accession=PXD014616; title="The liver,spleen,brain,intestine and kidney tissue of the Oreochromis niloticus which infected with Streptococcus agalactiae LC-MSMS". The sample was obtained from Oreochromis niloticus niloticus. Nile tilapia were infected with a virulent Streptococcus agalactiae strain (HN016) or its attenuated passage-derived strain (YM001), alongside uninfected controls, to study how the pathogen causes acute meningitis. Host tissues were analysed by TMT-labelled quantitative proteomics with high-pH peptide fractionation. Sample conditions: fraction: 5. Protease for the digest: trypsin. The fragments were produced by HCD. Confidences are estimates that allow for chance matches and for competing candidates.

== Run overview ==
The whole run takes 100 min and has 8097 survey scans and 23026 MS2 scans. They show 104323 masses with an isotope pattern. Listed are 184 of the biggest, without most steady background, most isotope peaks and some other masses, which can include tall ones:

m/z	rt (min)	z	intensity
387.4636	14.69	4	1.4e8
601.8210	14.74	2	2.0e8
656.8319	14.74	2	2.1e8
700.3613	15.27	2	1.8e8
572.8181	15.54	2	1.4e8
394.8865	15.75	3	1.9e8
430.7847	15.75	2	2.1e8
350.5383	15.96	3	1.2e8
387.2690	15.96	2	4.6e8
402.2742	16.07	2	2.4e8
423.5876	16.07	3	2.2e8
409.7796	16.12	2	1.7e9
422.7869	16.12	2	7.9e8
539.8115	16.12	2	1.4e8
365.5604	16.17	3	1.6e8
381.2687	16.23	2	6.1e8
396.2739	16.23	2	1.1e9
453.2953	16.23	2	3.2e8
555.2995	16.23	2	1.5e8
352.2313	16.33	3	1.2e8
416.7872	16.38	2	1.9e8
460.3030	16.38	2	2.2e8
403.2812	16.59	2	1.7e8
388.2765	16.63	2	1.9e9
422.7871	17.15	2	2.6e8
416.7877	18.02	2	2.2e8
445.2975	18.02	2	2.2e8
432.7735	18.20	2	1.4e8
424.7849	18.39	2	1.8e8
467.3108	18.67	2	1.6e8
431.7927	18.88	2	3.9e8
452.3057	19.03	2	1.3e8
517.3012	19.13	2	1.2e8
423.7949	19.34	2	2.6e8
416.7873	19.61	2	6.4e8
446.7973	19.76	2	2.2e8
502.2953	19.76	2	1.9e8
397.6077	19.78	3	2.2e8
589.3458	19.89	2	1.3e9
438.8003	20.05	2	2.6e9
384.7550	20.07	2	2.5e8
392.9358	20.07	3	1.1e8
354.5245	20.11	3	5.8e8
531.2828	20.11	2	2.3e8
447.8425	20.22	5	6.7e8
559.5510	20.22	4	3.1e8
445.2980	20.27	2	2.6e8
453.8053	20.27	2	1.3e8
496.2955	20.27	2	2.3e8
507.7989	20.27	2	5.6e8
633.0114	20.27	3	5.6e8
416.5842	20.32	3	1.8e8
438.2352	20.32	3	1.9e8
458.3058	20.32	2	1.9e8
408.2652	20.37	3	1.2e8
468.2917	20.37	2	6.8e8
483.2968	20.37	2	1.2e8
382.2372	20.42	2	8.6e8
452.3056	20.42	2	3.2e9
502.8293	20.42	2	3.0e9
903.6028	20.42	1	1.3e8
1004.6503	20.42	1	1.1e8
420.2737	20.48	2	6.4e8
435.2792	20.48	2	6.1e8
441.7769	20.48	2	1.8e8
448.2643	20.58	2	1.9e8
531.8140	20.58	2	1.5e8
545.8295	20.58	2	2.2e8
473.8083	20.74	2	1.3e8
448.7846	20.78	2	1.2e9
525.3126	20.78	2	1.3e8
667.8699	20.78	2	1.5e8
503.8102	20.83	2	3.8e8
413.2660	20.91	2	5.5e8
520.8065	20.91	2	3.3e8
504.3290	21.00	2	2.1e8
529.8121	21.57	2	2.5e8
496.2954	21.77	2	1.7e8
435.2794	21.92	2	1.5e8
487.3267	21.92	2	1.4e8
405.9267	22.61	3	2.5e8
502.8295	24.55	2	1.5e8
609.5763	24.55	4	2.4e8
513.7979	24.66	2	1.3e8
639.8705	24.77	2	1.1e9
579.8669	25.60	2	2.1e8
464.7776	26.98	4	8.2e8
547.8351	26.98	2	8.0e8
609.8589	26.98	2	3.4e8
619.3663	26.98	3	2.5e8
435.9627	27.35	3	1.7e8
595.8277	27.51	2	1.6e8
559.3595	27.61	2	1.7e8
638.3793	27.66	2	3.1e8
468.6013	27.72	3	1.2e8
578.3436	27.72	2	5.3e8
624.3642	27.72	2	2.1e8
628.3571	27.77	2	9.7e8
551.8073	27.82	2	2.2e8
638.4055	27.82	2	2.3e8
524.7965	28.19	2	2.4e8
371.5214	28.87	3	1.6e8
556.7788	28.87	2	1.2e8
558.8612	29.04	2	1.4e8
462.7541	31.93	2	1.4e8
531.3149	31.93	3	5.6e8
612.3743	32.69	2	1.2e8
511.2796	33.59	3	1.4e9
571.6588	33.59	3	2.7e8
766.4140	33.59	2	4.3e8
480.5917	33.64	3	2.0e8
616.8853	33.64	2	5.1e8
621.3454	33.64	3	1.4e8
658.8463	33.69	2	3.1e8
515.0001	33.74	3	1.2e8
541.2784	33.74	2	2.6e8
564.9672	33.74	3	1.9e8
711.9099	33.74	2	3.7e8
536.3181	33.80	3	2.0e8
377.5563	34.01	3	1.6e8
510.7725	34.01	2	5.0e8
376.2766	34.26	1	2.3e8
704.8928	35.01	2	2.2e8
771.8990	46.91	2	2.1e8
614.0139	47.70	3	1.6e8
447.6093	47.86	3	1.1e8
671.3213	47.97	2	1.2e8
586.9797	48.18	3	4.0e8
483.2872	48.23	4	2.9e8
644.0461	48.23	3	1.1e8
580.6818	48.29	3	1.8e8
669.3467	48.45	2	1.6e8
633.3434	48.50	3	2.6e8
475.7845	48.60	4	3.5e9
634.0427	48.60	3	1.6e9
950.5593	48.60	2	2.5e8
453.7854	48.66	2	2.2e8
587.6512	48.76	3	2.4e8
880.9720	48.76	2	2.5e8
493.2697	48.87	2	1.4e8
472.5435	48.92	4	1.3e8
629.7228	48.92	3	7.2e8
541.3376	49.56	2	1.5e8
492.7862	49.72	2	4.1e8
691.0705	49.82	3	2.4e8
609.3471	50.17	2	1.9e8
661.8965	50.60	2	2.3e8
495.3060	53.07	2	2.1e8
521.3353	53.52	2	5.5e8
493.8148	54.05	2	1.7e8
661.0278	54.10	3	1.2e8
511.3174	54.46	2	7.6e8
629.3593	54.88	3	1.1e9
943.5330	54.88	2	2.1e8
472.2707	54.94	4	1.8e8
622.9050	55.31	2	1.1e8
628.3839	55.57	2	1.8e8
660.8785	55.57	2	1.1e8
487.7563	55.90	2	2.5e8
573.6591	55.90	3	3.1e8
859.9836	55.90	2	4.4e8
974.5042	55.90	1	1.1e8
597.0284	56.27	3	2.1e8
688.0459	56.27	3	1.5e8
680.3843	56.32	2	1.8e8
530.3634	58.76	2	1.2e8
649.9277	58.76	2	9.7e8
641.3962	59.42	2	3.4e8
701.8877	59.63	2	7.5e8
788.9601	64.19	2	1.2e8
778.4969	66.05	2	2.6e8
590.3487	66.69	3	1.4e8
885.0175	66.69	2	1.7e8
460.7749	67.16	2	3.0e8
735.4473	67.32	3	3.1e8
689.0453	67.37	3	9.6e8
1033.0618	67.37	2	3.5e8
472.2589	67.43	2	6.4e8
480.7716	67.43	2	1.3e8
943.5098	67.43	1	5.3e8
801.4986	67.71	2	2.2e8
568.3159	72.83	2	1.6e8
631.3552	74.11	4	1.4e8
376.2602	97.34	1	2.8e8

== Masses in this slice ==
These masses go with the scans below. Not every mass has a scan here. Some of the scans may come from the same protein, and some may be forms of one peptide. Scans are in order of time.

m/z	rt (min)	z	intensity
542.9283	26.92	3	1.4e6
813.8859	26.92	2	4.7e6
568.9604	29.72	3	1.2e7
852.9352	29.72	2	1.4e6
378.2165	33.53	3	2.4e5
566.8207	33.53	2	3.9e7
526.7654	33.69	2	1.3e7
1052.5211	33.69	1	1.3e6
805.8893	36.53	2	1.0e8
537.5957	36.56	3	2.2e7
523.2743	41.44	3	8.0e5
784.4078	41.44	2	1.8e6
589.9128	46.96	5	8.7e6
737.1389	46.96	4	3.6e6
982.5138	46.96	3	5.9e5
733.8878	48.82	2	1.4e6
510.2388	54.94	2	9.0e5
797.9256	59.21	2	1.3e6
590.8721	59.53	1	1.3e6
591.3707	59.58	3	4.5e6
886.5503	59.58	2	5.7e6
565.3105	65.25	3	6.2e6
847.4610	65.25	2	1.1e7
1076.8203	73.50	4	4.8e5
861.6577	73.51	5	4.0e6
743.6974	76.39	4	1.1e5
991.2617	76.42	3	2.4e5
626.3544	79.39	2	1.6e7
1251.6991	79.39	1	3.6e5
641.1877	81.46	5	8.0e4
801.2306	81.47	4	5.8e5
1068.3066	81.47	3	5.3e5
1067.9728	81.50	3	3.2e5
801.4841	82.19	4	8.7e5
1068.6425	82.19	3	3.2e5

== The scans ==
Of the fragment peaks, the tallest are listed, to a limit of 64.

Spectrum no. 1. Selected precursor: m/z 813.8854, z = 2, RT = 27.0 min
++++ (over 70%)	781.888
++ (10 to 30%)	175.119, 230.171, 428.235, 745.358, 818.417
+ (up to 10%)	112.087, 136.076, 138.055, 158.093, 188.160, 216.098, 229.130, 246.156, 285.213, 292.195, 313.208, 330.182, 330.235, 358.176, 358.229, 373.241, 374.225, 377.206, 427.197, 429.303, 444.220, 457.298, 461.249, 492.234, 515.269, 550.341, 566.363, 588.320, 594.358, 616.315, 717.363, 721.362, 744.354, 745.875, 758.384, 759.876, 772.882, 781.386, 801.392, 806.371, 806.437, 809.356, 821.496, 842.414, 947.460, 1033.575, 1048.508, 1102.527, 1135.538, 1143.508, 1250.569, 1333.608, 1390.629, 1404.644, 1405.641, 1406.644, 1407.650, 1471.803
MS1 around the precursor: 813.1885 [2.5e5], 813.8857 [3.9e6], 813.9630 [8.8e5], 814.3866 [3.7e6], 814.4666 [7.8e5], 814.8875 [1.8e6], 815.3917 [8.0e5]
Putative peptide: (tmt)-M(ox)DSTEPPYSQAR
Estimated confidence: secure, 99%
Source protein: Elongation factor 1-alpha (EF-1a, Q8UW60)
Fragment matches: 781.888 parent-CH4SO 2+; 818.417 y7; 745.358 b5-CH4SO; 230.171 cleaved tag; 428.235 b2-CH4SO; 175.119 y1; 1135.538 y10; 801.392 y7-NH3; 809.356 b5; 616.315 b4-CH4SO; 947.460 y8; 1250.569 y11; 1048.508 y9; 158.093 y1-NH3; 515.269 b3-CH4SO; 492.234 b2; 229.130 y2-NH3; 1102.527 b8-CH4SO; 246.156 y2; 842.414 b6-CH4SO; 112.087 Imm-R-NH3; 721.362 y6; 444.220 y4-NH3; 358.176 internal PPY; 461.249 y4; 377.206 b1; 136.076 Imm-Y
Likely interfering peptide: (tmt)-QVHPDTGISSK(tmt) [z=2] - 457.298 b2; 550.341 y3; 594.358 b3; 806.437 b5; 821.496 y6; 1033.575 y8

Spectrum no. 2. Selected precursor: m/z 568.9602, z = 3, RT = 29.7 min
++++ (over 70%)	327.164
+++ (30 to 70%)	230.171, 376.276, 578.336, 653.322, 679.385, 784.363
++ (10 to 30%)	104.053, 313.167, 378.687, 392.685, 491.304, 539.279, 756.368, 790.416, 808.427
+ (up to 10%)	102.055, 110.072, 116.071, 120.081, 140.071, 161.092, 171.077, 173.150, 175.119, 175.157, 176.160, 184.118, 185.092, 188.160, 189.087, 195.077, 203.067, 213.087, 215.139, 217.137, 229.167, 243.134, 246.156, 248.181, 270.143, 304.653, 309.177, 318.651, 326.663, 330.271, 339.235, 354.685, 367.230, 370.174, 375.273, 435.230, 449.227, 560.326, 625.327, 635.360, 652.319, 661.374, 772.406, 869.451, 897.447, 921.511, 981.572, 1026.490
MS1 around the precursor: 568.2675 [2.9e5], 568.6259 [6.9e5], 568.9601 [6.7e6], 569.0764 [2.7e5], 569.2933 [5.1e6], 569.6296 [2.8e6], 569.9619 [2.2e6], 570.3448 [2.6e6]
Putative peptide: (tmt)-HGDNMLETSDK(tmt)
Estimated confidence: secure, 99%
Source protein: Elongation factor 1-alpha (EF-1a, Q8UW60)
Fragment matches: 327.164 b4 2+; 653.322 b4; 376.276 y1; 784.363 b5; 230.171 cleaved tag; 578.336 y3; 679.385 y4; 104.053 Imm-M; 491.304 y2; 808.427 y5; 392.685 b5 2+; 756.368 a5; 539.279 b3; 790.416 y5-H2O; 270.143 b3 2+; 318.651 b4-NH3 2+; 102.055 Imm-E; 367.230 b1; 897.447 b6; 110.072 Imm-H; 243.134 internal LE; 921.511 y6; 215.139 internal LE-CO; 161.092 internal TS-CO; 869.451 a6; 1026.490 b7; 246.156 y2 2+; 171.077 internal TS-H2O; 189.087 internal TS; 661.374 y4-H2O; 184.118 b1 2+; 625.327 a4; 560.326 y3-H2O; 449.227 b6 2+; 339.235 a1; 203.067 internal SD

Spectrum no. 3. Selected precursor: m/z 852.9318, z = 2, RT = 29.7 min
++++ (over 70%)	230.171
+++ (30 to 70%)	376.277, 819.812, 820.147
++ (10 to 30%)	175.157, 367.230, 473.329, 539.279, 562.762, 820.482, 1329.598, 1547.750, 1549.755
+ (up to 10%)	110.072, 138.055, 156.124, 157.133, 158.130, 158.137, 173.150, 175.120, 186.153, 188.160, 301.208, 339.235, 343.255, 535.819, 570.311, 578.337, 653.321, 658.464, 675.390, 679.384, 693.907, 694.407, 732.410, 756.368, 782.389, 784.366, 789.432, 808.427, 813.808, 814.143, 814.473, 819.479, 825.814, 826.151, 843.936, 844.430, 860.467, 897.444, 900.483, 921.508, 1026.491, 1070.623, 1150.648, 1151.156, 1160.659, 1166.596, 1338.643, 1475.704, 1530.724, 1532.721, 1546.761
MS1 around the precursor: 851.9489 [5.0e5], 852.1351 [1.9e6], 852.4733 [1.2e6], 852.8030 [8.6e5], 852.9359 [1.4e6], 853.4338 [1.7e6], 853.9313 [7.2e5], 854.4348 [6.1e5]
The same neutral mass as scan 2, at another charge and at about the same time. Shared peaks include that scan's b5, b6, b7, y1, y3, y4, y5 and y6.
Putative peptide: (tmt)-HGDNMLETSDK(tmt)
Estimated confidence: probable, 90%
Source protein: Elongation factor 1-alpha (EF-1a, Q8UW60)
Fragment matches: 230.171 cleaved tag; 376.277 y1; 539.279 b3; 367.230 b1; 1329.598 b10; 1338.643 y10; 339.235 a1; 679.384 y4; 1166.596 y8; 653.321 b4; 844.430 parent-NH3 2+; 808.427 y5; 784.366 b5; 897.444 b6; 1026.491 b7; 921.508 y6; 843.936 parent-H2O 2+; 578.337 y3; 756.368 a5; 110.072 Imm-H

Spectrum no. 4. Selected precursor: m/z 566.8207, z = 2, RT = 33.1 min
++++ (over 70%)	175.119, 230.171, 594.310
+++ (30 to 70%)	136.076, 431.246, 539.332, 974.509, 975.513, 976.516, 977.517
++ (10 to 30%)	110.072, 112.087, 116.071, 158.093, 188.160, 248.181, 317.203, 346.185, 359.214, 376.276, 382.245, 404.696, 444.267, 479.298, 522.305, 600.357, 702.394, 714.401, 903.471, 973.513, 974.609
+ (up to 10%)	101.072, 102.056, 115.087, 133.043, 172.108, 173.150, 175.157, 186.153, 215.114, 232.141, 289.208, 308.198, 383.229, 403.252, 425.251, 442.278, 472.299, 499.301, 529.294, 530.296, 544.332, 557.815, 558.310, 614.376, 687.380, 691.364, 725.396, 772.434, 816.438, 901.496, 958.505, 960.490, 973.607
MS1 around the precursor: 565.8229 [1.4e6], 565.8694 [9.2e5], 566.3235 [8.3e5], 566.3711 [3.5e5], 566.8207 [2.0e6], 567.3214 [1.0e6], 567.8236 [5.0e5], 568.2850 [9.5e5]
Putative peptide: (tmt)-SNYPPLGR
Estimated confidence: secure, 99%
Source protein: Elongation factor 1-alpha (EF-1a, Q8UW60)
Fragment matches: 175.119 y1; 230.171 cleaved tag; 594.310 b3; 431.246 b2; 136.076 Imm-Y; 539.332 y5; 522.305 y5-NH3; 158.093 y1-NH3; 112.087 Imm-R-NH3; 317.203 b1; 702.394 y6; 215.114 y2-NH3; 816.438 y7; 558.310 parent-NH3 2+; 232.141 y2; 403.252 a2; 289.208 a1; 557.815 parent-H2O 2+; 901.496 b6; 425.251 y4-NH3; 442.278 y4; 308.198 internal PPL; 691.364 b4

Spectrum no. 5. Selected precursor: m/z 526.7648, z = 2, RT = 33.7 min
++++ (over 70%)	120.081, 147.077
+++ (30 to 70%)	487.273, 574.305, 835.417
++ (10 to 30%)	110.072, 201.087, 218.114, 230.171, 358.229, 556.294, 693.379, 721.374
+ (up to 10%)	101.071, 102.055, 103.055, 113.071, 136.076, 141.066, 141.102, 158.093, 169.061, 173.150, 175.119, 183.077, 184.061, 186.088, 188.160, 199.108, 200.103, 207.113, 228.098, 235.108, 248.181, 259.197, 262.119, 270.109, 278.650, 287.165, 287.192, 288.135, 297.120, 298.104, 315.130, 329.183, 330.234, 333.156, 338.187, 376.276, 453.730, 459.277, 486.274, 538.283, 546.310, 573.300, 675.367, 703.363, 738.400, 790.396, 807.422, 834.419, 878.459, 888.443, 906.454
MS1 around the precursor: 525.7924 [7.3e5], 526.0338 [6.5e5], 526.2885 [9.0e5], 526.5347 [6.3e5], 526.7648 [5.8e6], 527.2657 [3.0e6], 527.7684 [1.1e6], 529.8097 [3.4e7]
Putative peptide: (tmt)-GAESFNAQ
Estimated confidence: secure, 99%
Source protein: Elongation factor 1-alpha (EF-1a, Q8UW60)
Fragment matches: 120.081 Imm-F; 147.077 y1; 574.305 b4; 487.273 b3; 835.417 b6; 721.374 b5; 556.294 b4-H2O; 218.114 y2; 693.379 a5; 230.171 cleaved tag; 358.229 b2; 201.087 y2-NH3; 546.310 a4; 807.422 a6; 459.277 a3; 101.071 Imm-Q; 262.119 internal FN; 102.055 Imm-E; 330.234 a2; 207.113 internal SF-CO; 287.192 b1; 703.363 b5-H2O; 906.454 b7; 186.088 internal NA; 158.093 internal NA-CO; 878.459 a7; 235.108 internal SF; 200.103 y2-H2O; 333.156 internal FNA; 315.130 y3-NH3; 259.197 a1; 888.443 b7-H2O

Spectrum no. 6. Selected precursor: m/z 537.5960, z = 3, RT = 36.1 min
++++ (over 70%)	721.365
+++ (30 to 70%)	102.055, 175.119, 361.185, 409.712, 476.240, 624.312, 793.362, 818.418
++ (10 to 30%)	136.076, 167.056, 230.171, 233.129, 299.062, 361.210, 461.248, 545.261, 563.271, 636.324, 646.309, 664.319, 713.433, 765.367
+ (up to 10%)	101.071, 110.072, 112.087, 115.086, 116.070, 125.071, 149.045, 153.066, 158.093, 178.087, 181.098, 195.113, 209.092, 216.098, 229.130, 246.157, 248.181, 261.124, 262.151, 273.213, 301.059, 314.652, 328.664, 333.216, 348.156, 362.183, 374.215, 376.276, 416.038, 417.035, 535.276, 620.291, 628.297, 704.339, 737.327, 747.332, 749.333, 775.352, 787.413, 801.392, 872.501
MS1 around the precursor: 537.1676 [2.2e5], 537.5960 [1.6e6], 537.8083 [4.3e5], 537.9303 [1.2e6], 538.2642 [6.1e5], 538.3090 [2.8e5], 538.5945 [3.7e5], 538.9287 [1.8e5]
Against scan 1, the neutral mass is about 15.99 Da lighter. Recurring here: scan 1's y1, y2, y4, y6 and y7. Moved by the same mass: that scan's b1 to 361.210, b2 to 476.240, b5 to 793.362.
Putative peptide: (tmt)-MDSTEPPYSQAR
Estimated confidence: secure, 99%
Source protein: Elongation factor 1-alpha (EF-1a, Q8UW60)
Fragment matches: 721.365 y6; 409.712 y7 2+; 102.055 Imm-E; 793.362 b5; 476.240 b2; 818.418 y7; 361.185 y6 2+; 624.312 y5; 175.119 y1; 461.248 y4; 646.309 b4-H2O; 664.319 b4; 765.367 a5; 230.171 cleaved tag; 563.271 b3; 233.129 internal PY-CO; 636.324 a4; 136.076 Imm-Y; 361.210 b1; 545.261 b3-H2O; 158.093 y1-NH3; 261.124 internal PY; 775.352 b5-H2O; 112.087 Imm-R-NH3; 535.276 a3; 704.339 y6-NH3; 333.216 a1; 801.392 y7-NH3; 216.098 internal SQ; 229.130 y2-NH3; 246.157 y2; 374.215 y3; 101.071 Imm-Q; 348.156 internal PYS; 195.113 internal PP

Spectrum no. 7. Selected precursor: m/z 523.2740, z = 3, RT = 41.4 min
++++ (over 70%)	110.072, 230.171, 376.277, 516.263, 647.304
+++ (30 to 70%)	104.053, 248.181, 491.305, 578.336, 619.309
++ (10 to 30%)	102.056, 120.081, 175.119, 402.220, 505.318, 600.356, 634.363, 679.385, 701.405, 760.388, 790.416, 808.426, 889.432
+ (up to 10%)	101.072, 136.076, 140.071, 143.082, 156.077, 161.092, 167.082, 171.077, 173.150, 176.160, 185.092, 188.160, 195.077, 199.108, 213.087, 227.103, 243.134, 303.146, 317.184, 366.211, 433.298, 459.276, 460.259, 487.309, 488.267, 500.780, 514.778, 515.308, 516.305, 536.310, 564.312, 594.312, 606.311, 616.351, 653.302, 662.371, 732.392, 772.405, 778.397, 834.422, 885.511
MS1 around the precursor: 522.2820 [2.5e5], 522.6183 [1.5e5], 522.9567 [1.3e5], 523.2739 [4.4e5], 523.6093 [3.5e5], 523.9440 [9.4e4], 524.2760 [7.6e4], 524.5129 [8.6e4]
Compared with scan 3, the neutral mass is about 137.05 Da lighter. Shared peaks include scan 3's y1, y3, y4 and y5. Shifted by that mass: that scan's b3 to 402.220 (b2 here), b4 to 516.263 (b3 here), b5 to 647.304 (b4 here), b6 to 760.388 (b5 here), b7 to 889.432 (b6 here).
Putative peptide: (tmt)-GDNMLETSDK(tmt)
Estimated confidence: secure, 99%
Source protein: Elongation factor 1-alpha (EF-1a, Q8UW60)
Fragment matches: 376.277 y1; 647.304 b4; 516.263 b3; 230.171 cleaved tag; 104.053 Imm-M; 491.305 y2; 578.336 y3; 619.309 a4; 102.056 Imm-E; 679.385 y4; 760.388 b5; 402.220 b2; 808.426 y5; 889.432 b6; 790.416 y5-H2O; 488.267 a3; 732.392 a5; 243.134 internal LE

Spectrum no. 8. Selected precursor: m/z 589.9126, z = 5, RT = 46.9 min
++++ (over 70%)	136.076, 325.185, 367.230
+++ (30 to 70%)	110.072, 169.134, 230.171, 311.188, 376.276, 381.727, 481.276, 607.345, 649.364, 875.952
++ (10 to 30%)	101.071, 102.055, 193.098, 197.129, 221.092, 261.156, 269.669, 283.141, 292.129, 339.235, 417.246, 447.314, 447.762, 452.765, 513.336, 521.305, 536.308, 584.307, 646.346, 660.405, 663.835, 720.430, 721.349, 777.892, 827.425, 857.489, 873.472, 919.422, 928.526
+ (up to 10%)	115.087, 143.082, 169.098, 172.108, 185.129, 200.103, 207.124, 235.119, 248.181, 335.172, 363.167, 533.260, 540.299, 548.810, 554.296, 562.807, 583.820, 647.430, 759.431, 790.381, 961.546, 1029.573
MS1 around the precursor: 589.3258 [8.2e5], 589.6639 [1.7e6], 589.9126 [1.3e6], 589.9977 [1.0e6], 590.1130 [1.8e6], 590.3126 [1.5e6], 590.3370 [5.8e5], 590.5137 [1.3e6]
Putative peptide: (tmt)-HPGQIAAGYAPVLDC(cam)HTAHIAC(cam)K(tmt)
Estimated confidence: secure, 99%
Source protein: Elongation factor 1-alpha (EF-1a, Q8UW60)
Fragment matches: 136.076 Imm-Y; 325.185 b4 2+; 367.230 b1; 230.171 cleaved tag; 607.345 y3; 110.072 Imm-H; 376.276 y1; 381.727 b5 2+; 169.134 internal PV-CO; 649.364 b4; 481.276 b8 2+; 875.952 y13 2+; 417.246 b6 2+; 536.308 y2; 777.892 y11 2+; 197.129 internal PV; 101.071 Imm-Q; 521.305 b3; 720.430 y4; 292.129 internal AGY; 193.098 internal GY-CO; 283.141 internal PGQ; 857.489 y5; 452.765 b7 2+; 721.349 y10 2+; 339.235 a1; 221.092 internal GY; 928.526 y6; 663.835 y9 2+; 261.156 b3 2+; 584.307 y13 3+; 827.425 y12 2+; 1029.573 y7; 363.167 internal AAGY; 143.082 internal AA; 562.807 b9 2+; 169.098 internal AP; 200.103 internal AAG; 583.820 y8 2+; 115.087 internal AA-CO; 961.546 b8; 554.296 b9-NH3 2+; 185.129 internal IA

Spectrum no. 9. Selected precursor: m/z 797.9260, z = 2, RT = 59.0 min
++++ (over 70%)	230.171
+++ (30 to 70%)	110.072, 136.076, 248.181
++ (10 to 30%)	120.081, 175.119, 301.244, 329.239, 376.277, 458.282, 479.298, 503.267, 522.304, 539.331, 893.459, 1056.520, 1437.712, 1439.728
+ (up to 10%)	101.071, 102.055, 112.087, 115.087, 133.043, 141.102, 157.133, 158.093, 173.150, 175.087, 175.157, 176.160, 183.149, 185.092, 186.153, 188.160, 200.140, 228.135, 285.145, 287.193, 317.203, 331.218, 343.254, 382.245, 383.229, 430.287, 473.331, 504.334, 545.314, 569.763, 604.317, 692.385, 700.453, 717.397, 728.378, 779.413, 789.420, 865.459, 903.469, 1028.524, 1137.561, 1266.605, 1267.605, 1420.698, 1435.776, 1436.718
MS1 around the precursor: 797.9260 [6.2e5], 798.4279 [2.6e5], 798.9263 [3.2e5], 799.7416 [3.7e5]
Compared with scan 4, the neutral mass is about 462.21 Da heavier. Recurring here: scan 4's y1 and y5. Shifted by that mass: that scan's b1 to 779.413 (b5 here), b2 to 893.459 (b6 here), b3 to 1056.520 (b7 here).
Putative peptide: (tmt)-VESFSNYPPLGR
Estimated confidence: secure, 99%
Source protein: Elongation factor 1-alpha (EF-1a, Q8UW60)
Fragment matches: 230.171 cleaved tag; 136.076 Imm-Y; 175.119 y1; 301.244 a1; 893.459 b6; 120.081 Imm-F; 539.331 y5; 1056.520 b7; 329.239 b1; 522.304 y5-NH3; 458.282 b2; 1267.605 y11 isotope; 545.314 b3; 1266.605 y11; 789.420 parent-NH3 2+; 1137.561 y10; 430.287 a2; 1028.524 a7; 158.093 y1-NH3; 779.413 b5; 692.385 b4; 102.055 Imm-E; 112.087 Imm-R-NH3; 865.459 a6; 903.469 y8

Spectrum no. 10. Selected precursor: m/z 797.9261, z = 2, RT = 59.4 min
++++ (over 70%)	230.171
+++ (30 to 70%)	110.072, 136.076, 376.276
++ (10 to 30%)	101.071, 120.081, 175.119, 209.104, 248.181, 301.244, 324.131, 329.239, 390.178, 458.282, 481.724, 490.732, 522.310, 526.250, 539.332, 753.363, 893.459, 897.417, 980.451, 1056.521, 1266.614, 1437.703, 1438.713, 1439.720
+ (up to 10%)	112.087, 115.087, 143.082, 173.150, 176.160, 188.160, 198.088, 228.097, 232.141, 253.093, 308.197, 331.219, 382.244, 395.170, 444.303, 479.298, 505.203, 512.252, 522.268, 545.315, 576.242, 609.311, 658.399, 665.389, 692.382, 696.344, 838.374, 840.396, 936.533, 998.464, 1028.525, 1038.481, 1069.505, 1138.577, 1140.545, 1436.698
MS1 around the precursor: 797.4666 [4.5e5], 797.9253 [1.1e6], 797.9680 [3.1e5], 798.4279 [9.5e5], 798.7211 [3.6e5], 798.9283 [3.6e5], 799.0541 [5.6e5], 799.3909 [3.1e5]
Same precursor as scan 9 and at about the same time. Recurring here: scan 9's b2, b3, b4, b6, b7, y1, y5 and y11.
Putative peptide: (tmt)-VESFSNYPPLGR
Estimated confidence: secure, 99%
Source protein: Elongation factor 1-alpha (EF-1a, Q8UW60)
Fragment matches: 230.171 cleaved tag; 136.076 Imm-Y; 175.119 y1; 893.459 b6; 329.239 b1; 539.332 y5; 1056.521 b7; 301.244 a1; 458.282 b2; 522.310 y5-NH3; 120.081 Imm-F; 1266.614 y11; 1028.525 a7; 545.315 b3; 232.141 y2; 112.087 Imm-R-NH3; 692.382 b4; 308.197 internal PPL

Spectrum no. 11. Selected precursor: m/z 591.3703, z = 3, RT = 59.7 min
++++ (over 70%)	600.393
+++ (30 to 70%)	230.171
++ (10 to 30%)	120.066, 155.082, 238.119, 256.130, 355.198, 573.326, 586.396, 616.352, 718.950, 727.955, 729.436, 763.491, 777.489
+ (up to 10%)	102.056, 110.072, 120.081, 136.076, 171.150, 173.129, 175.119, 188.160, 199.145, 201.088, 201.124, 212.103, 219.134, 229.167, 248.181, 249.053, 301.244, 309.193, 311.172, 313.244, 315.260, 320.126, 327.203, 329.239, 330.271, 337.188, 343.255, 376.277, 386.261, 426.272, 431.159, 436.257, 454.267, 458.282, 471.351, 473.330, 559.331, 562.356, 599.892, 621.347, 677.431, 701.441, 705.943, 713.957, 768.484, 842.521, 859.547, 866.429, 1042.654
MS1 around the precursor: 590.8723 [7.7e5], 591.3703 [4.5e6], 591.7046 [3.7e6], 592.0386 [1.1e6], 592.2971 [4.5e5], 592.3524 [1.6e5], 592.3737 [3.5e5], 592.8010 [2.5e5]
Putative peptide: (tmt)-VETGILK(tmt)PGTVVT
Estimated confidence: secure, 99%
Source protein: Elongation factor 1-alpha (EF-1a, Q8UW60)
Fragment matches: 600.393 b7 2+; 230.171 cleaved tag; 238.119 internal PGT-H2O; 616.352 b4; 727.955 b10 2+; 256.130 internal PGT; 729.436 b5; 355.198 internal PGTV; 120.066 y1; 718.950 b10-H2O 2+; 777.489 b11 2+; 155.082 internal PG; 573.326 y6; 219.134 y2; 329.239 b1; 458.282 b2; 102.056 y1-H2O; 842.521 b6; 454.267 internal PGTVV; 471.351 internal LK(tmt); 201.124 y2-H2O; 301.244 a1; 677.431 b9 2+; 701.441 a5; 559.331 b3; 199.145 internal VV; 768.484 b11-H2O 2+; 171.150 internal VV-CO

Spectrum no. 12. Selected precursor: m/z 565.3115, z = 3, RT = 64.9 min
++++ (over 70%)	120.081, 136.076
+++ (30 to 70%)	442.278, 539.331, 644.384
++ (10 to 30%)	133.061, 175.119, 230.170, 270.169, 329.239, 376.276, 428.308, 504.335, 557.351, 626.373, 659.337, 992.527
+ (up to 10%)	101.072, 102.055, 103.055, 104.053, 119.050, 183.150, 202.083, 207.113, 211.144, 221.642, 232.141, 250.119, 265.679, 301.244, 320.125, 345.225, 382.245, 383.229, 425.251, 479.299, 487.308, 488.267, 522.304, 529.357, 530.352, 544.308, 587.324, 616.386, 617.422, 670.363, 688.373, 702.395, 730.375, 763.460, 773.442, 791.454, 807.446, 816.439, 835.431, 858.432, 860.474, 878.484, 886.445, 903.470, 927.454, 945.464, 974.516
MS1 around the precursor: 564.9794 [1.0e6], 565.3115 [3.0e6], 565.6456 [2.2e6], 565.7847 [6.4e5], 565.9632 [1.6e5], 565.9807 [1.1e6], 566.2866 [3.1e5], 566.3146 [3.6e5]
Against scan 10, the neutral mass is about 99.08 Da heavier. Recurring here: that scan's b1, y1, y2 and y5. Moved by the same mass: that scan's b2 to 557.351 (b3 here), b3 to 644.384 (b4 here), b4 to 791.454 (b5 here), b6 to 992.527 (b7 here).
Putative peptide: (tmt)-VVESFSNYPPLGR
Estimated confidence: secure, 99%
Source protein: Elongation factor 1-alpha (EF-1a, Q8UW60)
Fragment matches: 120.081 Imm-F; 136.076 Imm-Y; 539.331 y5; 442.278 y4; 644.384 b4; 557.351 b3; 230.170 cleaved tag; 329.239 b1; 626.373 b4-H2O; 270.169 y5 2+; 428.308 b2; 992.527 b7; 175.119 y1; 791.454 b5; 860.474 b6-H2O; 878.484 b6; 702.395 y6; 202.083 internal SN; 522.304 y5-NH3; 301.244 a1; 183.150 internal PL-CO; 221.642 y4 2+; 816.439 y7; 763.460 a5; 211.144 internal PL; 425.251 y4-NH3; 232.141 y2; 102.055 Imm-E; 974.516 b7-H2O; 773.442 b5-H2O; 903.470 y8; 616.386 a4; 345.225 y3; 886.445 y8-NH3; 529.357 a3

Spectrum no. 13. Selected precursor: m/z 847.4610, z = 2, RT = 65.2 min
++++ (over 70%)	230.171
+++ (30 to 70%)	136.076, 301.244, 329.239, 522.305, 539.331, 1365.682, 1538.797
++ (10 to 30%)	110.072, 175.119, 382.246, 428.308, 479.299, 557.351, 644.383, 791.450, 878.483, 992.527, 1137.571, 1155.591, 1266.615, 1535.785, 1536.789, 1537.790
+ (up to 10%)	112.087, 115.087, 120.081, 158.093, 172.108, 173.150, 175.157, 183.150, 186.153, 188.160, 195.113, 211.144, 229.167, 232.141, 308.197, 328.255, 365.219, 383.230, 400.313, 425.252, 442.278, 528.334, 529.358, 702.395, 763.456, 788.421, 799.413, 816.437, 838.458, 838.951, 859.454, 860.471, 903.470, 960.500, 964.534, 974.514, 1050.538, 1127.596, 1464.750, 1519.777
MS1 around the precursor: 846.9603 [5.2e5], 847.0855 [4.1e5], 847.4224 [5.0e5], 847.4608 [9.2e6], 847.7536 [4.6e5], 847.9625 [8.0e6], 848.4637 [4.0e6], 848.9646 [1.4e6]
The same neutral mass as scan 12, in a different charge state and at about the same time. The peaks in common include scan 12's b7, y1, y2, y4, y5, y6, y7 and y8.
Putative peptide: (tmt)-VVESFSNYPPLGR
Estimated confidence: secure, 99%
Source protein: Elongation factor 1-alpha (EF-1a, Q8UW60)
Fragment matches: 230.171 cleaved tag; 329.239 b1; 301.244 a1; 539.331 y5; 1365.682 y12; 522.305 y5-NH3; 136.076 Imm-Y; 175.119 y1; 992.527 b7; 557.351 b3; 428.308 b2; 1155.591 b8; 1137.571 y10; 1266.615 y11; 644.383 b4; 878.483 b6; 791.450 b5; 1127.596 a8; 120.081 Imm-F; 442.278 y4; 903.470 y8; 702.395 y6; 232.141 y2; 838.951 parent-NH3 2+; 308.197 internal PPL; 112.087 Imm-R-NH3; 1050.538 y9; 838.458 parent-H2O 2+; 400.313 a2; 425.252 y4-NH3; 974.514 b7-H2O; 183.150 internal PL-CO; 158.093 y1-NH3; 964.534 a7; 211.144 internal PL; 860.471 b6-H2O; 816.437 y7; 365.219 internal PPLG; 529.358 a3; 763.456 a5; 799.413 y7-NH3; 195.113 internal PP

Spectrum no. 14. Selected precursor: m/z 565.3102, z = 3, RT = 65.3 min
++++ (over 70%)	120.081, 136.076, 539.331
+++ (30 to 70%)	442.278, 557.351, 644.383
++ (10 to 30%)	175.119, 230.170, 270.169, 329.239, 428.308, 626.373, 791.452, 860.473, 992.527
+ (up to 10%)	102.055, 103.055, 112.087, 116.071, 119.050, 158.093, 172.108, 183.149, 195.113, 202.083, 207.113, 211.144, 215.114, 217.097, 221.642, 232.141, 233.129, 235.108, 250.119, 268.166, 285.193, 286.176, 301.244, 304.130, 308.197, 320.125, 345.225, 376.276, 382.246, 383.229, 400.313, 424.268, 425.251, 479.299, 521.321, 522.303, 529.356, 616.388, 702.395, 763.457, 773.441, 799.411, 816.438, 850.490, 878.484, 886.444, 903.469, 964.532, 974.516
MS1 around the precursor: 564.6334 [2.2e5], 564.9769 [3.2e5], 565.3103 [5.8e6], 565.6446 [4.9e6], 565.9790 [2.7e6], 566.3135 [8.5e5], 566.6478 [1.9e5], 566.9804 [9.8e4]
The same neutral mass as scan 13, in a different charge state and at about the same time. Shared peaks include that scan's b7, y1, y2, y4, y5, y6, y7 and y8.
Putative peptide: (tmt)-VVESFSNYPPLGR
Estimated confidence: secure, 99%
Source protein: Elongation factor 1-alpha (EF-1a, Q8UW60)
Fragment matches: 120.081 Imm-F; 136.076 Imm-Y; 539.331 y5; 442.278 y4; 644.383 b4; 557.351 b3; 270.169 y5 2+; 329.239 b1; 626.373 b4-H2O; 992.527 b7; 428.308 b2; 230.170 cleaved tag; 175.119 y1; 791.452 b5; 860.473 b6-H2O; 702.395 y6; 878.484 b6; 202.083 internal SN; 522.303 y5-NH3; 301.244 a1; 183.149 internal PL-CO; 816.438 y7; 763.457 a5; 221.642 y4 2+; 232.141 y2; 425.251 y4-NH3; 773.441 b5-H2O; 211.144 internal PL; 207.113 internal SF-CO; 903.469 y8; 974.516 b7-H2O; 616.388 a4; 964.532 a7; 886.444 y8-NH3; 345.225 y3; 529.356 a3; 158.093 y1-NH3; 102.055 Imm-E; 235.108 internal SF; 217.097 internal SF-H2O; 308.197 internal PPL; 112.087 Imm-R-NH3; 799.411 y7-NH3; 215.114 y2-NH3; 424.268 y4-H2O; 400.313 a2; 195.113 internal PP; 850.490 a6; 268.166 internal PLG

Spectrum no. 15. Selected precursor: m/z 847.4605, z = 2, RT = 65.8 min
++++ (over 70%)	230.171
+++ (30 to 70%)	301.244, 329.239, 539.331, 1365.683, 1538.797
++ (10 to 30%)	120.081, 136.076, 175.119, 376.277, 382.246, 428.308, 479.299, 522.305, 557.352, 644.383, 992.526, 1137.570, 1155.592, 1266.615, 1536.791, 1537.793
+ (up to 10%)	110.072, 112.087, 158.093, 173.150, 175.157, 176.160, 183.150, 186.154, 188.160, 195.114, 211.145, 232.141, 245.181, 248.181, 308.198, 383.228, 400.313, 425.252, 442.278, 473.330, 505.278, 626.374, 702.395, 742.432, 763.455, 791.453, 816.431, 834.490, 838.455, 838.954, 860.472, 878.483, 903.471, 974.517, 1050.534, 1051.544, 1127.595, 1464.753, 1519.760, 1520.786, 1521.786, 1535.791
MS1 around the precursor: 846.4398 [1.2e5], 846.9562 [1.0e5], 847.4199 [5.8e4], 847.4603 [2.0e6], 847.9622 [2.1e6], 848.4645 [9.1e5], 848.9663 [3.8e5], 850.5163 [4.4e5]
Same precursor as scan 13. The peaks in common include scan 13's y5, y6, y7, y8, y9, y10, y11 and y12.
Putative peptide: (tmt)-VVESFSNYPPLGR
Estimated confidence: secure, 99%
Source protein: Elongation factor 1-alpha (EF-1a, Q8UW60)
Fragment matches: 230.171 cleaved tag; 329.239 b1; 301.244 a1; 539.331 y5; 1365.683 y12; 522.305 y5-NH3; 175.119 y1; 992.526 b7; 136.076 Imm-Y; 557.352 b3; 428.308 b2; 1155.592 b8; 1137.570 y10; 120.081 Imm-F; 644.383 b4; 1266.615 y11; 838.954 parent-NH3 2+; 903.471 y8; 1127.595 a8; 442.278 y4; 791.453 b5; 702.395 y6; 232.141 y2; 878.483 b6; 838.455 parent-H2O 2+; 112.087 Imm-R-NH3; 158.093 y1-NH3; 425.252 y4-NH3; 308.198 internal PPL; 400.313 a2; 183.150 internal PL-CO; 1051.544 y9 isotope; 211.145 internal PL; 626.374 b4-H2O; 816.431 y7; 1050.534 y9; 195.114 internal PP; 974.517 b7-H2O; 860.472 b6-H2O; 763.455 a5

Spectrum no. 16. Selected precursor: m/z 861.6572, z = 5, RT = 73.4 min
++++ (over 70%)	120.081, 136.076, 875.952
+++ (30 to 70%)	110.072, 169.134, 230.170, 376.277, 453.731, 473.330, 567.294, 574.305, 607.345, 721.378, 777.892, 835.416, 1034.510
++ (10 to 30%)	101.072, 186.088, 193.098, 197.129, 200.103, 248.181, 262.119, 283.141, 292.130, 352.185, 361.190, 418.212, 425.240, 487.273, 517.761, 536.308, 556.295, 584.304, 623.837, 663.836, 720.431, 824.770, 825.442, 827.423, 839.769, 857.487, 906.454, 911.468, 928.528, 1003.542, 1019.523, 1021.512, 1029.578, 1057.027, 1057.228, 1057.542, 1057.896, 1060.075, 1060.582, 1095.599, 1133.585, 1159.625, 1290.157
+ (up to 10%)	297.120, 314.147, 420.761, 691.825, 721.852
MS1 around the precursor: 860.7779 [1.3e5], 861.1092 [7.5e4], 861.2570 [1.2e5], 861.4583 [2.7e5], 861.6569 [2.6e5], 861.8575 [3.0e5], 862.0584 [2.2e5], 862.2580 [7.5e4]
Putative peptide: (tmt)-GAESFNAQVIILNHPGQIAAGYAPVLDC(cam)HTAHIAC(cam)K(tmt) with an M+2 precursor
Estimated confidence: secure, 99%
Source protein: Elongation factor 1-alpha (EF-1a, Q8UW60)
Fragment matches: 136.076 Imm-Y; 875.952 y13 2+; 120.081 Imm-F; 574.305 b4; 607.345 y3; 835.416 b6; 110.072 Imm-H; 721.378 b5; 230.170 cleaved tag; 1034.510 b8; 376.277 y1; 777.892 y11 2+; 169.134 internal PV-CO; 857.487 y5; 197.129 internal PV; 906.454 b7; 536.308 y2; 101.072 Imm-Q; 720.431 y4; 663.836 y9 2+; 584.304 y13 3+; 487.273 b3; 911.468 y14 2+; 1159.625 b21 2+; 1133.585 b9; 928.528 y6; 283.141 internal PGQ; 200.103 internal AQ; 262.119 internal FN; 1003.542 b17 2+; 1057.228 y27 3+; 1029.578 y7; 1060.582 b18 2+ isotope; 1290.157 y22 2+; 1095.599 b19 2+; 1019.523 y26 3+; 1057.027 y17 2+; 556.295 b4-H2O; 186.088 internal NA; 425.240 internal PVLD; 1021.512 y16 2+; 827.423 y12 2+; 292.130 internal AGY; 1060.075 b18 2+; 314.147 internal NAQ

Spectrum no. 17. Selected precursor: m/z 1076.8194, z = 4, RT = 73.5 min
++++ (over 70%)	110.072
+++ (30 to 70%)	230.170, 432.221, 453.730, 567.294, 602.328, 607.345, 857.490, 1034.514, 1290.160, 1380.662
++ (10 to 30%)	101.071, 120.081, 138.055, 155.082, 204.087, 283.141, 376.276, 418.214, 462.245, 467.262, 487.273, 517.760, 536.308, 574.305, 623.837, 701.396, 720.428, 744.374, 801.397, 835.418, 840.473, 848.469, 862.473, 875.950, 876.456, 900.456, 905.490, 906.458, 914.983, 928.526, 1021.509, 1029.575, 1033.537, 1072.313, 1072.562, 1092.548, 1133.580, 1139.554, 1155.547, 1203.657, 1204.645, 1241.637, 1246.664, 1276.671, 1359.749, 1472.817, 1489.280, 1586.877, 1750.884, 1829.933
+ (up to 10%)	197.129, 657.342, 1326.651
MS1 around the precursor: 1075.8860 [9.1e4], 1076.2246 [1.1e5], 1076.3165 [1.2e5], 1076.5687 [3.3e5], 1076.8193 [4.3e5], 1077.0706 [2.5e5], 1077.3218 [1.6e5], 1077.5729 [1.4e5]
Putative peptide: (tmt)-GAESFNAQVIILNHPGQIAAGYAPVLDC(cam)HTAHIAC(cam)K(tmt) with an M+2 precursor
Estimated confidence: secure, 99%
Source protein: Elongation factor 1-alpha (EF-1a, Q8UW60)
Fragment matches: 110.072 Imm-H; 607.345 y3; 857.490 y5; 230.170 cleaved tag; 1034.514 b8; 1290.160 y22 2+; 283.141 internal PGQ; 1246.664 b10; 1133.580 b9; 720.428 y4; 906.458 b7; 536.308 y2; 928.526 y6; 1359.749 b11; 1029.575 y7; 376.276 y1; 574.305 b4; 862.473 b14 2+; 1586.877 b13; 835.418 b6; 1276.671 b23 2+; 876.456 y13 2+ isotope; 101.071 Imm-Q; 1092.548 y18 2+; 155.082 internal PG; 875.950 y13 2+; 1241.637 y21 2+; 467.262 internal PGQIA; 1750.884 y13; 462.245 internal LNHP; 487.273 b3; 120.081 Imm-F; 1021.509 y16 2+; 197.129 internal PV

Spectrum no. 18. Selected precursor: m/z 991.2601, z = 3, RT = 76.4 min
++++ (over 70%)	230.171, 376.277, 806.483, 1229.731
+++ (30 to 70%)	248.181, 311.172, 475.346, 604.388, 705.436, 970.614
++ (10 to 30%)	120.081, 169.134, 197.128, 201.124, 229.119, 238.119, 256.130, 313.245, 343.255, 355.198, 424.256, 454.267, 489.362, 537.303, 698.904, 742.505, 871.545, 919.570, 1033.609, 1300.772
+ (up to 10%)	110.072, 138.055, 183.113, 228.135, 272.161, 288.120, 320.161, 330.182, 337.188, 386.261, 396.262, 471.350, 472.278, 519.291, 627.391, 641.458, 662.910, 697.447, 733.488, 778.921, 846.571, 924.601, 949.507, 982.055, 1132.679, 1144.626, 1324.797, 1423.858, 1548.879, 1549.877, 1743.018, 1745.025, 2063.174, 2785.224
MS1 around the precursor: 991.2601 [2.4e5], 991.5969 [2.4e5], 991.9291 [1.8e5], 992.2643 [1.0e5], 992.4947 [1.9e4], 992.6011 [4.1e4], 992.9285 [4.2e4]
Putative peptide: VETGILK(tmt)PGTVVTFAPVNLTTEVK(tmt)
Estimated confidence: secure, 99%
Source protein: Elongation factor 1-alpha (EF-1a, Q8UW60)
Fragment matches: 230.171 cleaved tag; 1229.731 y9; 376.277 y1; 806.483 y5; 970.614 b7; 311.172 internal PVN; 475.346 y2; 705.436 y4; 604.388 y3; 919.570 y6; 197.128 internal PV; 1033.609 y7; 120.081 Imm-F; 454.267 internal PGTVV; 201.124 a2; 355.198 internal PGTV; 229.119 b2; 256.130 internal PGT; 424.256 internal PVNL; 169.134 internal PV-CO; 238.119 internal PGT-H2O; 1300.772 y10; 471.350 internal LK(tmt); 272.161 internal TGI; 1132.679 y8; 662.910 b11 2+; 228.135 internal NL; 1743.018 b15; 1549.877 y12 isotope; 641.458 internal GILK(tmt); 288.120 internal ETG; 1324.797 b11; 1548.879 y12; 320.161 internal TFA

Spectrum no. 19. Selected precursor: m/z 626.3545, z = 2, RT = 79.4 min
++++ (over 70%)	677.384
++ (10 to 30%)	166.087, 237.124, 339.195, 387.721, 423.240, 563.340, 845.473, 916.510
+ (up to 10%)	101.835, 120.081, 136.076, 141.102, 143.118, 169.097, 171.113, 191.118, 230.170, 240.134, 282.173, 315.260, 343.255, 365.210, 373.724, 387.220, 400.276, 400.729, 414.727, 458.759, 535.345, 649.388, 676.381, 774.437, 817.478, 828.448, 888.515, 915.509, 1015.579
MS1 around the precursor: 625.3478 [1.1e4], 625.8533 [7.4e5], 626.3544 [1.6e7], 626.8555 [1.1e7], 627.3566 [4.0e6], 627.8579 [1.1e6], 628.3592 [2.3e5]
Putative peptide: (tmt)-IGYNPAAVAF
Estimated confidence: secure, 99%
Source protein: Elongation factor 1-alpha (EF-1a, Q8UW60)
Fragment matches: 677.384 b4; 916.510 b7; 166.087 y1; 845.473 b6; 563.340 b3; 237.124 y2; 120.081 Imm-F; 171.113 internal AV; 143.118 internal AV-CO; 240.134 internal PAA; 400.276 b2; 169.097 internal PA; 888.515 a7; 136.076 Imm-Y; 343.255 b1; 230.170 cleaved tag; 817.478 a6; 141.102 internal PA-CO; 649.388 a4; 535.345 a3; 774.437 b5; 315.260 a1; 1015.579 b8; 828.448 b6-NH3

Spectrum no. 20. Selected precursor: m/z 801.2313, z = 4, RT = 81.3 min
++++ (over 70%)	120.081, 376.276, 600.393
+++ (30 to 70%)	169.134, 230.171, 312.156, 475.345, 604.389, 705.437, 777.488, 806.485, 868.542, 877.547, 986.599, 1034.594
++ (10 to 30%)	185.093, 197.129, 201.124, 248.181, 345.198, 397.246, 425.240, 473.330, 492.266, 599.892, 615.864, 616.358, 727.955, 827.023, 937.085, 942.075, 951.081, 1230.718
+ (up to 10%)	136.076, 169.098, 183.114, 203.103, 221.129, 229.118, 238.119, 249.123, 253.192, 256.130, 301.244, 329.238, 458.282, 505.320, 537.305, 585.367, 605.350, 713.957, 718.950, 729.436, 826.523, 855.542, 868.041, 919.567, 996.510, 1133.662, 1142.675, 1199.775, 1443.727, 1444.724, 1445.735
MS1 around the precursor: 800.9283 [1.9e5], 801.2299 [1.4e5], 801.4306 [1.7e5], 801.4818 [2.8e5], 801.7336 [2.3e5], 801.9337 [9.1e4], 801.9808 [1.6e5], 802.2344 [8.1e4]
Against scan 18, the neutral mass is about 230.14 Da heavier. Shared peaks include scan 18's y1, y2, y3, y4, y5 and y6.
Putative peptide: (tmt)-VETGILK(tmt)PGTVVTFAPVN(deam)LTTEVK(tmt)
Estimated confidence: secure, 99%
Source protein: Elongation factor 1-alpha (EF-1a, Q8UW60)
Fragment matches: 600.393 b7 2+; 120.081 Imm-F; 376.276 y1; 230.171 cleaved tag; 475.345 y2; 986.599 b15 2+; 806.485 y5; 877.547 b13 2+; 868.542 b13-H2O 2+; 169.134 internal PV-CO; 777.488 b11 2+; 312.156 internal PVN(deam); 705.437 y4; 1034.594 y7; 604.389 y3; 951.081 b14 2+; 827.023 b12 2+; 727.955 b10 2+; 197.129 internal PV; 201.124 internal TV; 615.864 y9 2+; 1230.718 y9; 942.075 b14-H2O 2+; 185.093 internal TT-H2O; 616.358 b4; 425.240 internal PVN(deam)L; 729.436 b5; 919.567 y6; 329.238 b1; 301.244 a1; 229.118 internal N(deam)L; 718.950 b10-H2O 2+; 203.103 internal TT; 183.114 internal TV-H2O; 458.282 b2; 238.119 internal PGT-H2O; 1133.662 y8; 221.129 internal TF-CO; 169.098 internal AP; 1199.775 b7; 249.123 internal TF; 256.130 internal PGT

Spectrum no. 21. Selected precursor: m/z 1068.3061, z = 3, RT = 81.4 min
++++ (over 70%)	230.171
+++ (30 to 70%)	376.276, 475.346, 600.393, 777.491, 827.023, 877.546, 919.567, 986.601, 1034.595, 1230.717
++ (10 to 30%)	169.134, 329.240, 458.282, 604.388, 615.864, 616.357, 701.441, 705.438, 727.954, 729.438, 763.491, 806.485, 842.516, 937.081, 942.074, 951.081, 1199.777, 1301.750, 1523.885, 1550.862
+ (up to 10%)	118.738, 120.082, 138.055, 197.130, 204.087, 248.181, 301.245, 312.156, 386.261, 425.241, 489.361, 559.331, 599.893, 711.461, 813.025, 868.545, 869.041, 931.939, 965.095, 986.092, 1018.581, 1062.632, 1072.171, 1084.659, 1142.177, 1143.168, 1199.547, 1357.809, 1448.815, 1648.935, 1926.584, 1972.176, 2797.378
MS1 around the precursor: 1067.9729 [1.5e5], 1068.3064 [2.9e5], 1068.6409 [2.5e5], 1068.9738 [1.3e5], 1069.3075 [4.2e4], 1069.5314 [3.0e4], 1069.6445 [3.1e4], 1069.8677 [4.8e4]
Putative peptide: (tmt)-VETGILK(tmt)PGTVVTFAPVN(deam)LTTEVK(tmt) with an M+1 precursor
Estimated confidence: probable, 90%
Source protein: Elongation factor 1-alpha (EF-1a, Q8UW60)
Fragment matches: 230.171 cleaved tag; 986.601 b15 2+; 1230.717 y9; 877.546 b13 2+; 827.023 b12 2+; 919.567 y6; 1034.595 y7; 600.393 b7 2+; 777.491 b11 2+; 376.276 y1; 475.346 y2; 951.081 b14 2+; 806.485 y5; 727.954 b10 2+; 1199.777 b7; 329.240 b1; 458.282 b2; 1301.750 y10; 615.864 y9 2+; 942.074 b14-H2O 2+; 169.134 internal PV-CO; 705.438 y4; 616.357 b4; 729.438 b5; 701.441 a5; 604.388 y3; 842.516 b6; 301.245 a1; 1084.659 b17 2+; 312.156 internal PVN(deam); 559.331 b3; 1448.815 y11; 869.041 b13-NH3 2+; 1972.176 b15; 1648.935 y13; 868.545 b13-H2O 2+; 120.082 Imm-F; 425.241 internal PVN(deam)L; 197.130 internal PV; 1142.177 b18 2+

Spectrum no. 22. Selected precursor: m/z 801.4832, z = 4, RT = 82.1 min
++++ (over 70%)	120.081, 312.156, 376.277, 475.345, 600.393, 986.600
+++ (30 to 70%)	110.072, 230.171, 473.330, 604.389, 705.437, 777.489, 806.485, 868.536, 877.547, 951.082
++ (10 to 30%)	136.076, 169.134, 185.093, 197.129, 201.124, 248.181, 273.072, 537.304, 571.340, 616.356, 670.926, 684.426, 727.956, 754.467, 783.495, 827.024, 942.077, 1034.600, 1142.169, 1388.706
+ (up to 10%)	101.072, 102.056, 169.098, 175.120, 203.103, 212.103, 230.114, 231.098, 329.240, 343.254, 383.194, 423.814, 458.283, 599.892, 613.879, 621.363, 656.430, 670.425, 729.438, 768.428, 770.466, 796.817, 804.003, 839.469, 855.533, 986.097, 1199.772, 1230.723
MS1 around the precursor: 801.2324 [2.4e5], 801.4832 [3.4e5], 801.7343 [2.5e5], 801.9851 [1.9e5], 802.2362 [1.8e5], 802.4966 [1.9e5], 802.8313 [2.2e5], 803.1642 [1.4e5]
Putative peptide: (tmt)-VETGILK(tmt)PGTVVTFAPVN(deam)LTTEVK(tmt) with an M+1 precursor
Estimated confidence: probable, 90%
Source protein: Elongation factor 1-alpha (EF-1a, Q8UW60)
Fragment matches: 376.277 y1; 600.393 b7 2+; 120.081 Imm-F; 312.156 internal PVN(deam); 475.345 y2; 986.600 b15 2+; 230.171 cleaved tag; 705.437 y4; 604.389 y3; 877.547 b13 2+; 777.489 b11 2+; 951.082 b14 2+; 868.536 b13-H2O 2+; 806.485 y5; 169.134 internal PV-CO; 827.024 b12 2+; 197.129 internal PV; 1142.169 b18 2+; 942.077 b14-H2O 2+; 201.124 internal TV; 727.956 b10 2+; 185.093 internal TT-H2O; 1034.600 y7; 616.356 b4; 102.056 Imm-E; 729.438 b5; 1230.723 y9; 383.194 internal APVN(deam); 1199.772 b7; 231.098 internal ET; 169.098 internal AP; 203.103 internal TT; 458.283 b2; 329.240 b1

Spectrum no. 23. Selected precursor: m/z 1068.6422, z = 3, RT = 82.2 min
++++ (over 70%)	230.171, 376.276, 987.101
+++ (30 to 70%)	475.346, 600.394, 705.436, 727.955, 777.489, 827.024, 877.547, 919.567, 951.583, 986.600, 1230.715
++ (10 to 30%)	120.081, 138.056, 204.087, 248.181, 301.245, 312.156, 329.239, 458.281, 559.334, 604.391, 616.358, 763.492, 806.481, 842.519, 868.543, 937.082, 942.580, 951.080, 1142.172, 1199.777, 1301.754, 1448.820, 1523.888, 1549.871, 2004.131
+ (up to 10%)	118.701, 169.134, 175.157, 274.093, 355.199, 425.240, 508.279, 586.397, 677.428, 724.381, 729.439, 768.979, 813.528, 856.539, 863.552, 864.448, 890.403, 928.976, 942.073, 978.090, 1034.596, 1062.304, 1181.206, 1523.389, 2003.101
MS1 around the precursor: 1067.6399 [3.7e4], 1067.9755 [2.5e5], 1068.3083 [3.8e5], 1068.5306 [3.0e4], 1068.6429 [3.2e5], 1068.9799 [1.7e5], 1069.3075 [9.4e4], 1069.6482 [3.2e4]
Putative peptide: (tmt)-VETGILK(tmt)PGTVVTFAPVN(deam)LTTEVK(tmt) with an M+2 precursor
Estimated confidence: probable, 90%
Source protein: Elongation factor 1-alpha (EF-1a, Q8UW60)
Fragment matches: 230.171 cleaved tag; 376.276 y1; 987.101 b15 2+ isotope; 600.394 b7 2+; 1230.715 y9; 727.955 b10 2+; 986.600 b15 2+; 877.547 b13 2+; 777.489 b11 2+; 951.583 b14 2+ isotope; 475.346 y2; 827.024 b12 2+; 919.567 y6; 705.436 y4; 1301.754 y10; 951.080 b14 2+; 329.239 b1; 806.481 y5; 312.156 internal PVN(deam); 458.281 b2; 1199.777 b7; 120.081 Imm-F; 942.580 b14-H2O 2+ isotope; 616.358 b4; 842.519 b6; 868.543 b13-H2O 2+; 1549.871 y12; 604.391 y3; 1142.172 b18 2+; 559.334 b3; 301.245 a1; 1448.820 y11; 1034.596 y7; 942.073 b14-H2O 2+; 1062.304 parent-NH3 3+; 729.439 b5; 768.979 b11-NH3 2+; 978.090 b15-NH3 2+; 425.240 internal PVN(deam)L; 677.428 b9 2+; 355.199 internal PGTV

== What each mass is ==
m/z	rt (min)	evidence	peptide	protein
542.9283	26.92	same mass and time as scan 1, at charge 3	(tmt)-M(ox)DSTEPPYSQAR	EF-1a
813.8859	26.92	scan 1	(tmt)-M(ox)DSTEPPYSQAR	EF-1a
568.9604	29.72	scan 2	(tmt)-HGDNMLETSDK(tmt)	EF-1a
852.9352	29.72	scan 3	(tmt)-HGDNMLETSDK(tmt)	EF-1a
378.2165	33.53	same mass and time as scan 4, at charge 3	(tmt)-SNYPPLGR	EF-1a
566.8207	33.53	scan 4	(tmt)-SNYPPLGR	EF-1a
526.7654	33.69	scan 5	(tmt)-GAESFNAQ	EF-1a
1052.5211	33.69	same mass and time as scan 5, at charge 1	(tmt)-GAESFNAQ	EF-1a
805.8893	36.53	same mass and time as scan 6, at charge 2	(tmt)-MDSTEPPYSQAR	EF-1a
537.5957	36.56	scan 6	(tmt)-MDSTEPPYSQAR	EF-1a
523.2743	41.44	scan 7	(tmt)-GDNMLETSDK(tmt)	EF-1a
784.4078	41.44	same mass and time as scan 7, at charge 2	(tmt)-GDNMLETSDK(tmt)	EF-1a
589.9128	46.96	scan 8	(tmt)-HPGQIAAGYAPVLDC(cam)HTAHIAC(cam)K(tmt)	EF-1a
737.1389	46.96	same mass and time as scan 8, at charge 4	(tmt)-HPGQIAAGYAPVLDC(cam)HTAHIAC(cam)K(tmt)	EF-1a
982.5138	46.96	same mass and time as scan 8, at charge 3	(tmt)-HPGQIAAGYAPVLDC(cam)HTAHIAC(cam)K(tmt)	EF-1a
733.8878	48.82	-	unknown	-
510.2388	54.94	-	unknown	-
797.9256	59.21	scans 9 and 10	(tmt)-VESFSNYPPLGR	EF-1a
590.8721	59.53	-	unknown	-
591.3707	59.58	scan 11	(tmt)-VETGILK(tmt)PGTVVT	EF-1a
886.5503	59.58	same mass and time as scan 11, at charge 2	(tmt)-VETGILK(tmt)PGTVVT	EF-1a
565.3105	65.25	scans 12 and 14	(tmt)-VVESFSNYPPLGR	EF-1a
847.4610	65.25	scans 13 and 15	(tmt)-VVESFSNYPPLGR	EF-1a
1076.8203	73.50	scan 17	(tmt)-GAESFNAQVIILNHPGQIAAGYAPVLDC(cam)HTAHIAC(cam)K(tmt) with an M+2 precursor	EF-1a
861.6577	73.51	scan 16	(tmt)-GAESFNAQVIILNHPGQIAAGYAPVLDC(cam)HTAHIAC(cam)K(tmt) with an M+2 precursor	EF-1a
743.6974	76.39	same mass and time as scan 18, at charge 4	VETGILK(tmt)PGTVVTFAPVNLTTEVK(tmt)	EF-1a
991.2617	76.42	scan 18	VETGILK(tmt)PGTVVTFAPVNLTTEVK(tmt)	EF-1a
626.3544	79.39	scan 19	(tmt)-IGYNPAAVAF	EF-1a
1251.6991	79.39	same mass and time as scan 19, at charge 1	(tmt)-IGYNPAAVAF	EF-1a
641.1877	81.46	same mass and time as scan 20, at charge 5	(tmt)-VETGILK(tmt)PGTVVTFAPVN(deam)LTTEVK(tmt)	EF-1a
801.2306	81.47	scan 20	(tmt)-VETGILK(tmt)PGTVVTFAPVN(deam)LTTEVK(tmt)	EF-1a
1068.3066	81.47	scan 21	(tmt)-VETGILK(tmt)PGTVVTFAPVN(deam)LTTEVK(tmt) with an M+1 precursor	EF-1a
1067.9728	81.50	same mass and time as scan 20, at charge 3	(tmt)-VETGILK(tmt)PGTVVTFAPVN(deam)LTTEVK(tmt)	EF-1a
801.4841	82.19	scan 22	(tmt)-VETGILK(tmt)PGTVVTFAPVN(deam)LTTEVK(tmt) with an M+1 precursor	EF-1a
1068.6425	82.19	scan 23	(tmt)-VETGILK(tmt)PGTVVTFAPVN(deam)LTTEVK(tmt) with an M+2 precursor	EF-1a

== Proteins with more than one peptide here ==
- Scans 1, 2, 3, 4, 5, 6, 7, 8, 9, 10, 11, 12, 13, 14, 15, 16, 17, 18, 19, 20, 21, 22 and 23: 12 peptides of Elongation factor 1-alpha (EF-1a, Q8UW60). These scans cover residues 155-166, 181-190, 197-207, 267-290, 336-371 and 411-423 of its 462 residues.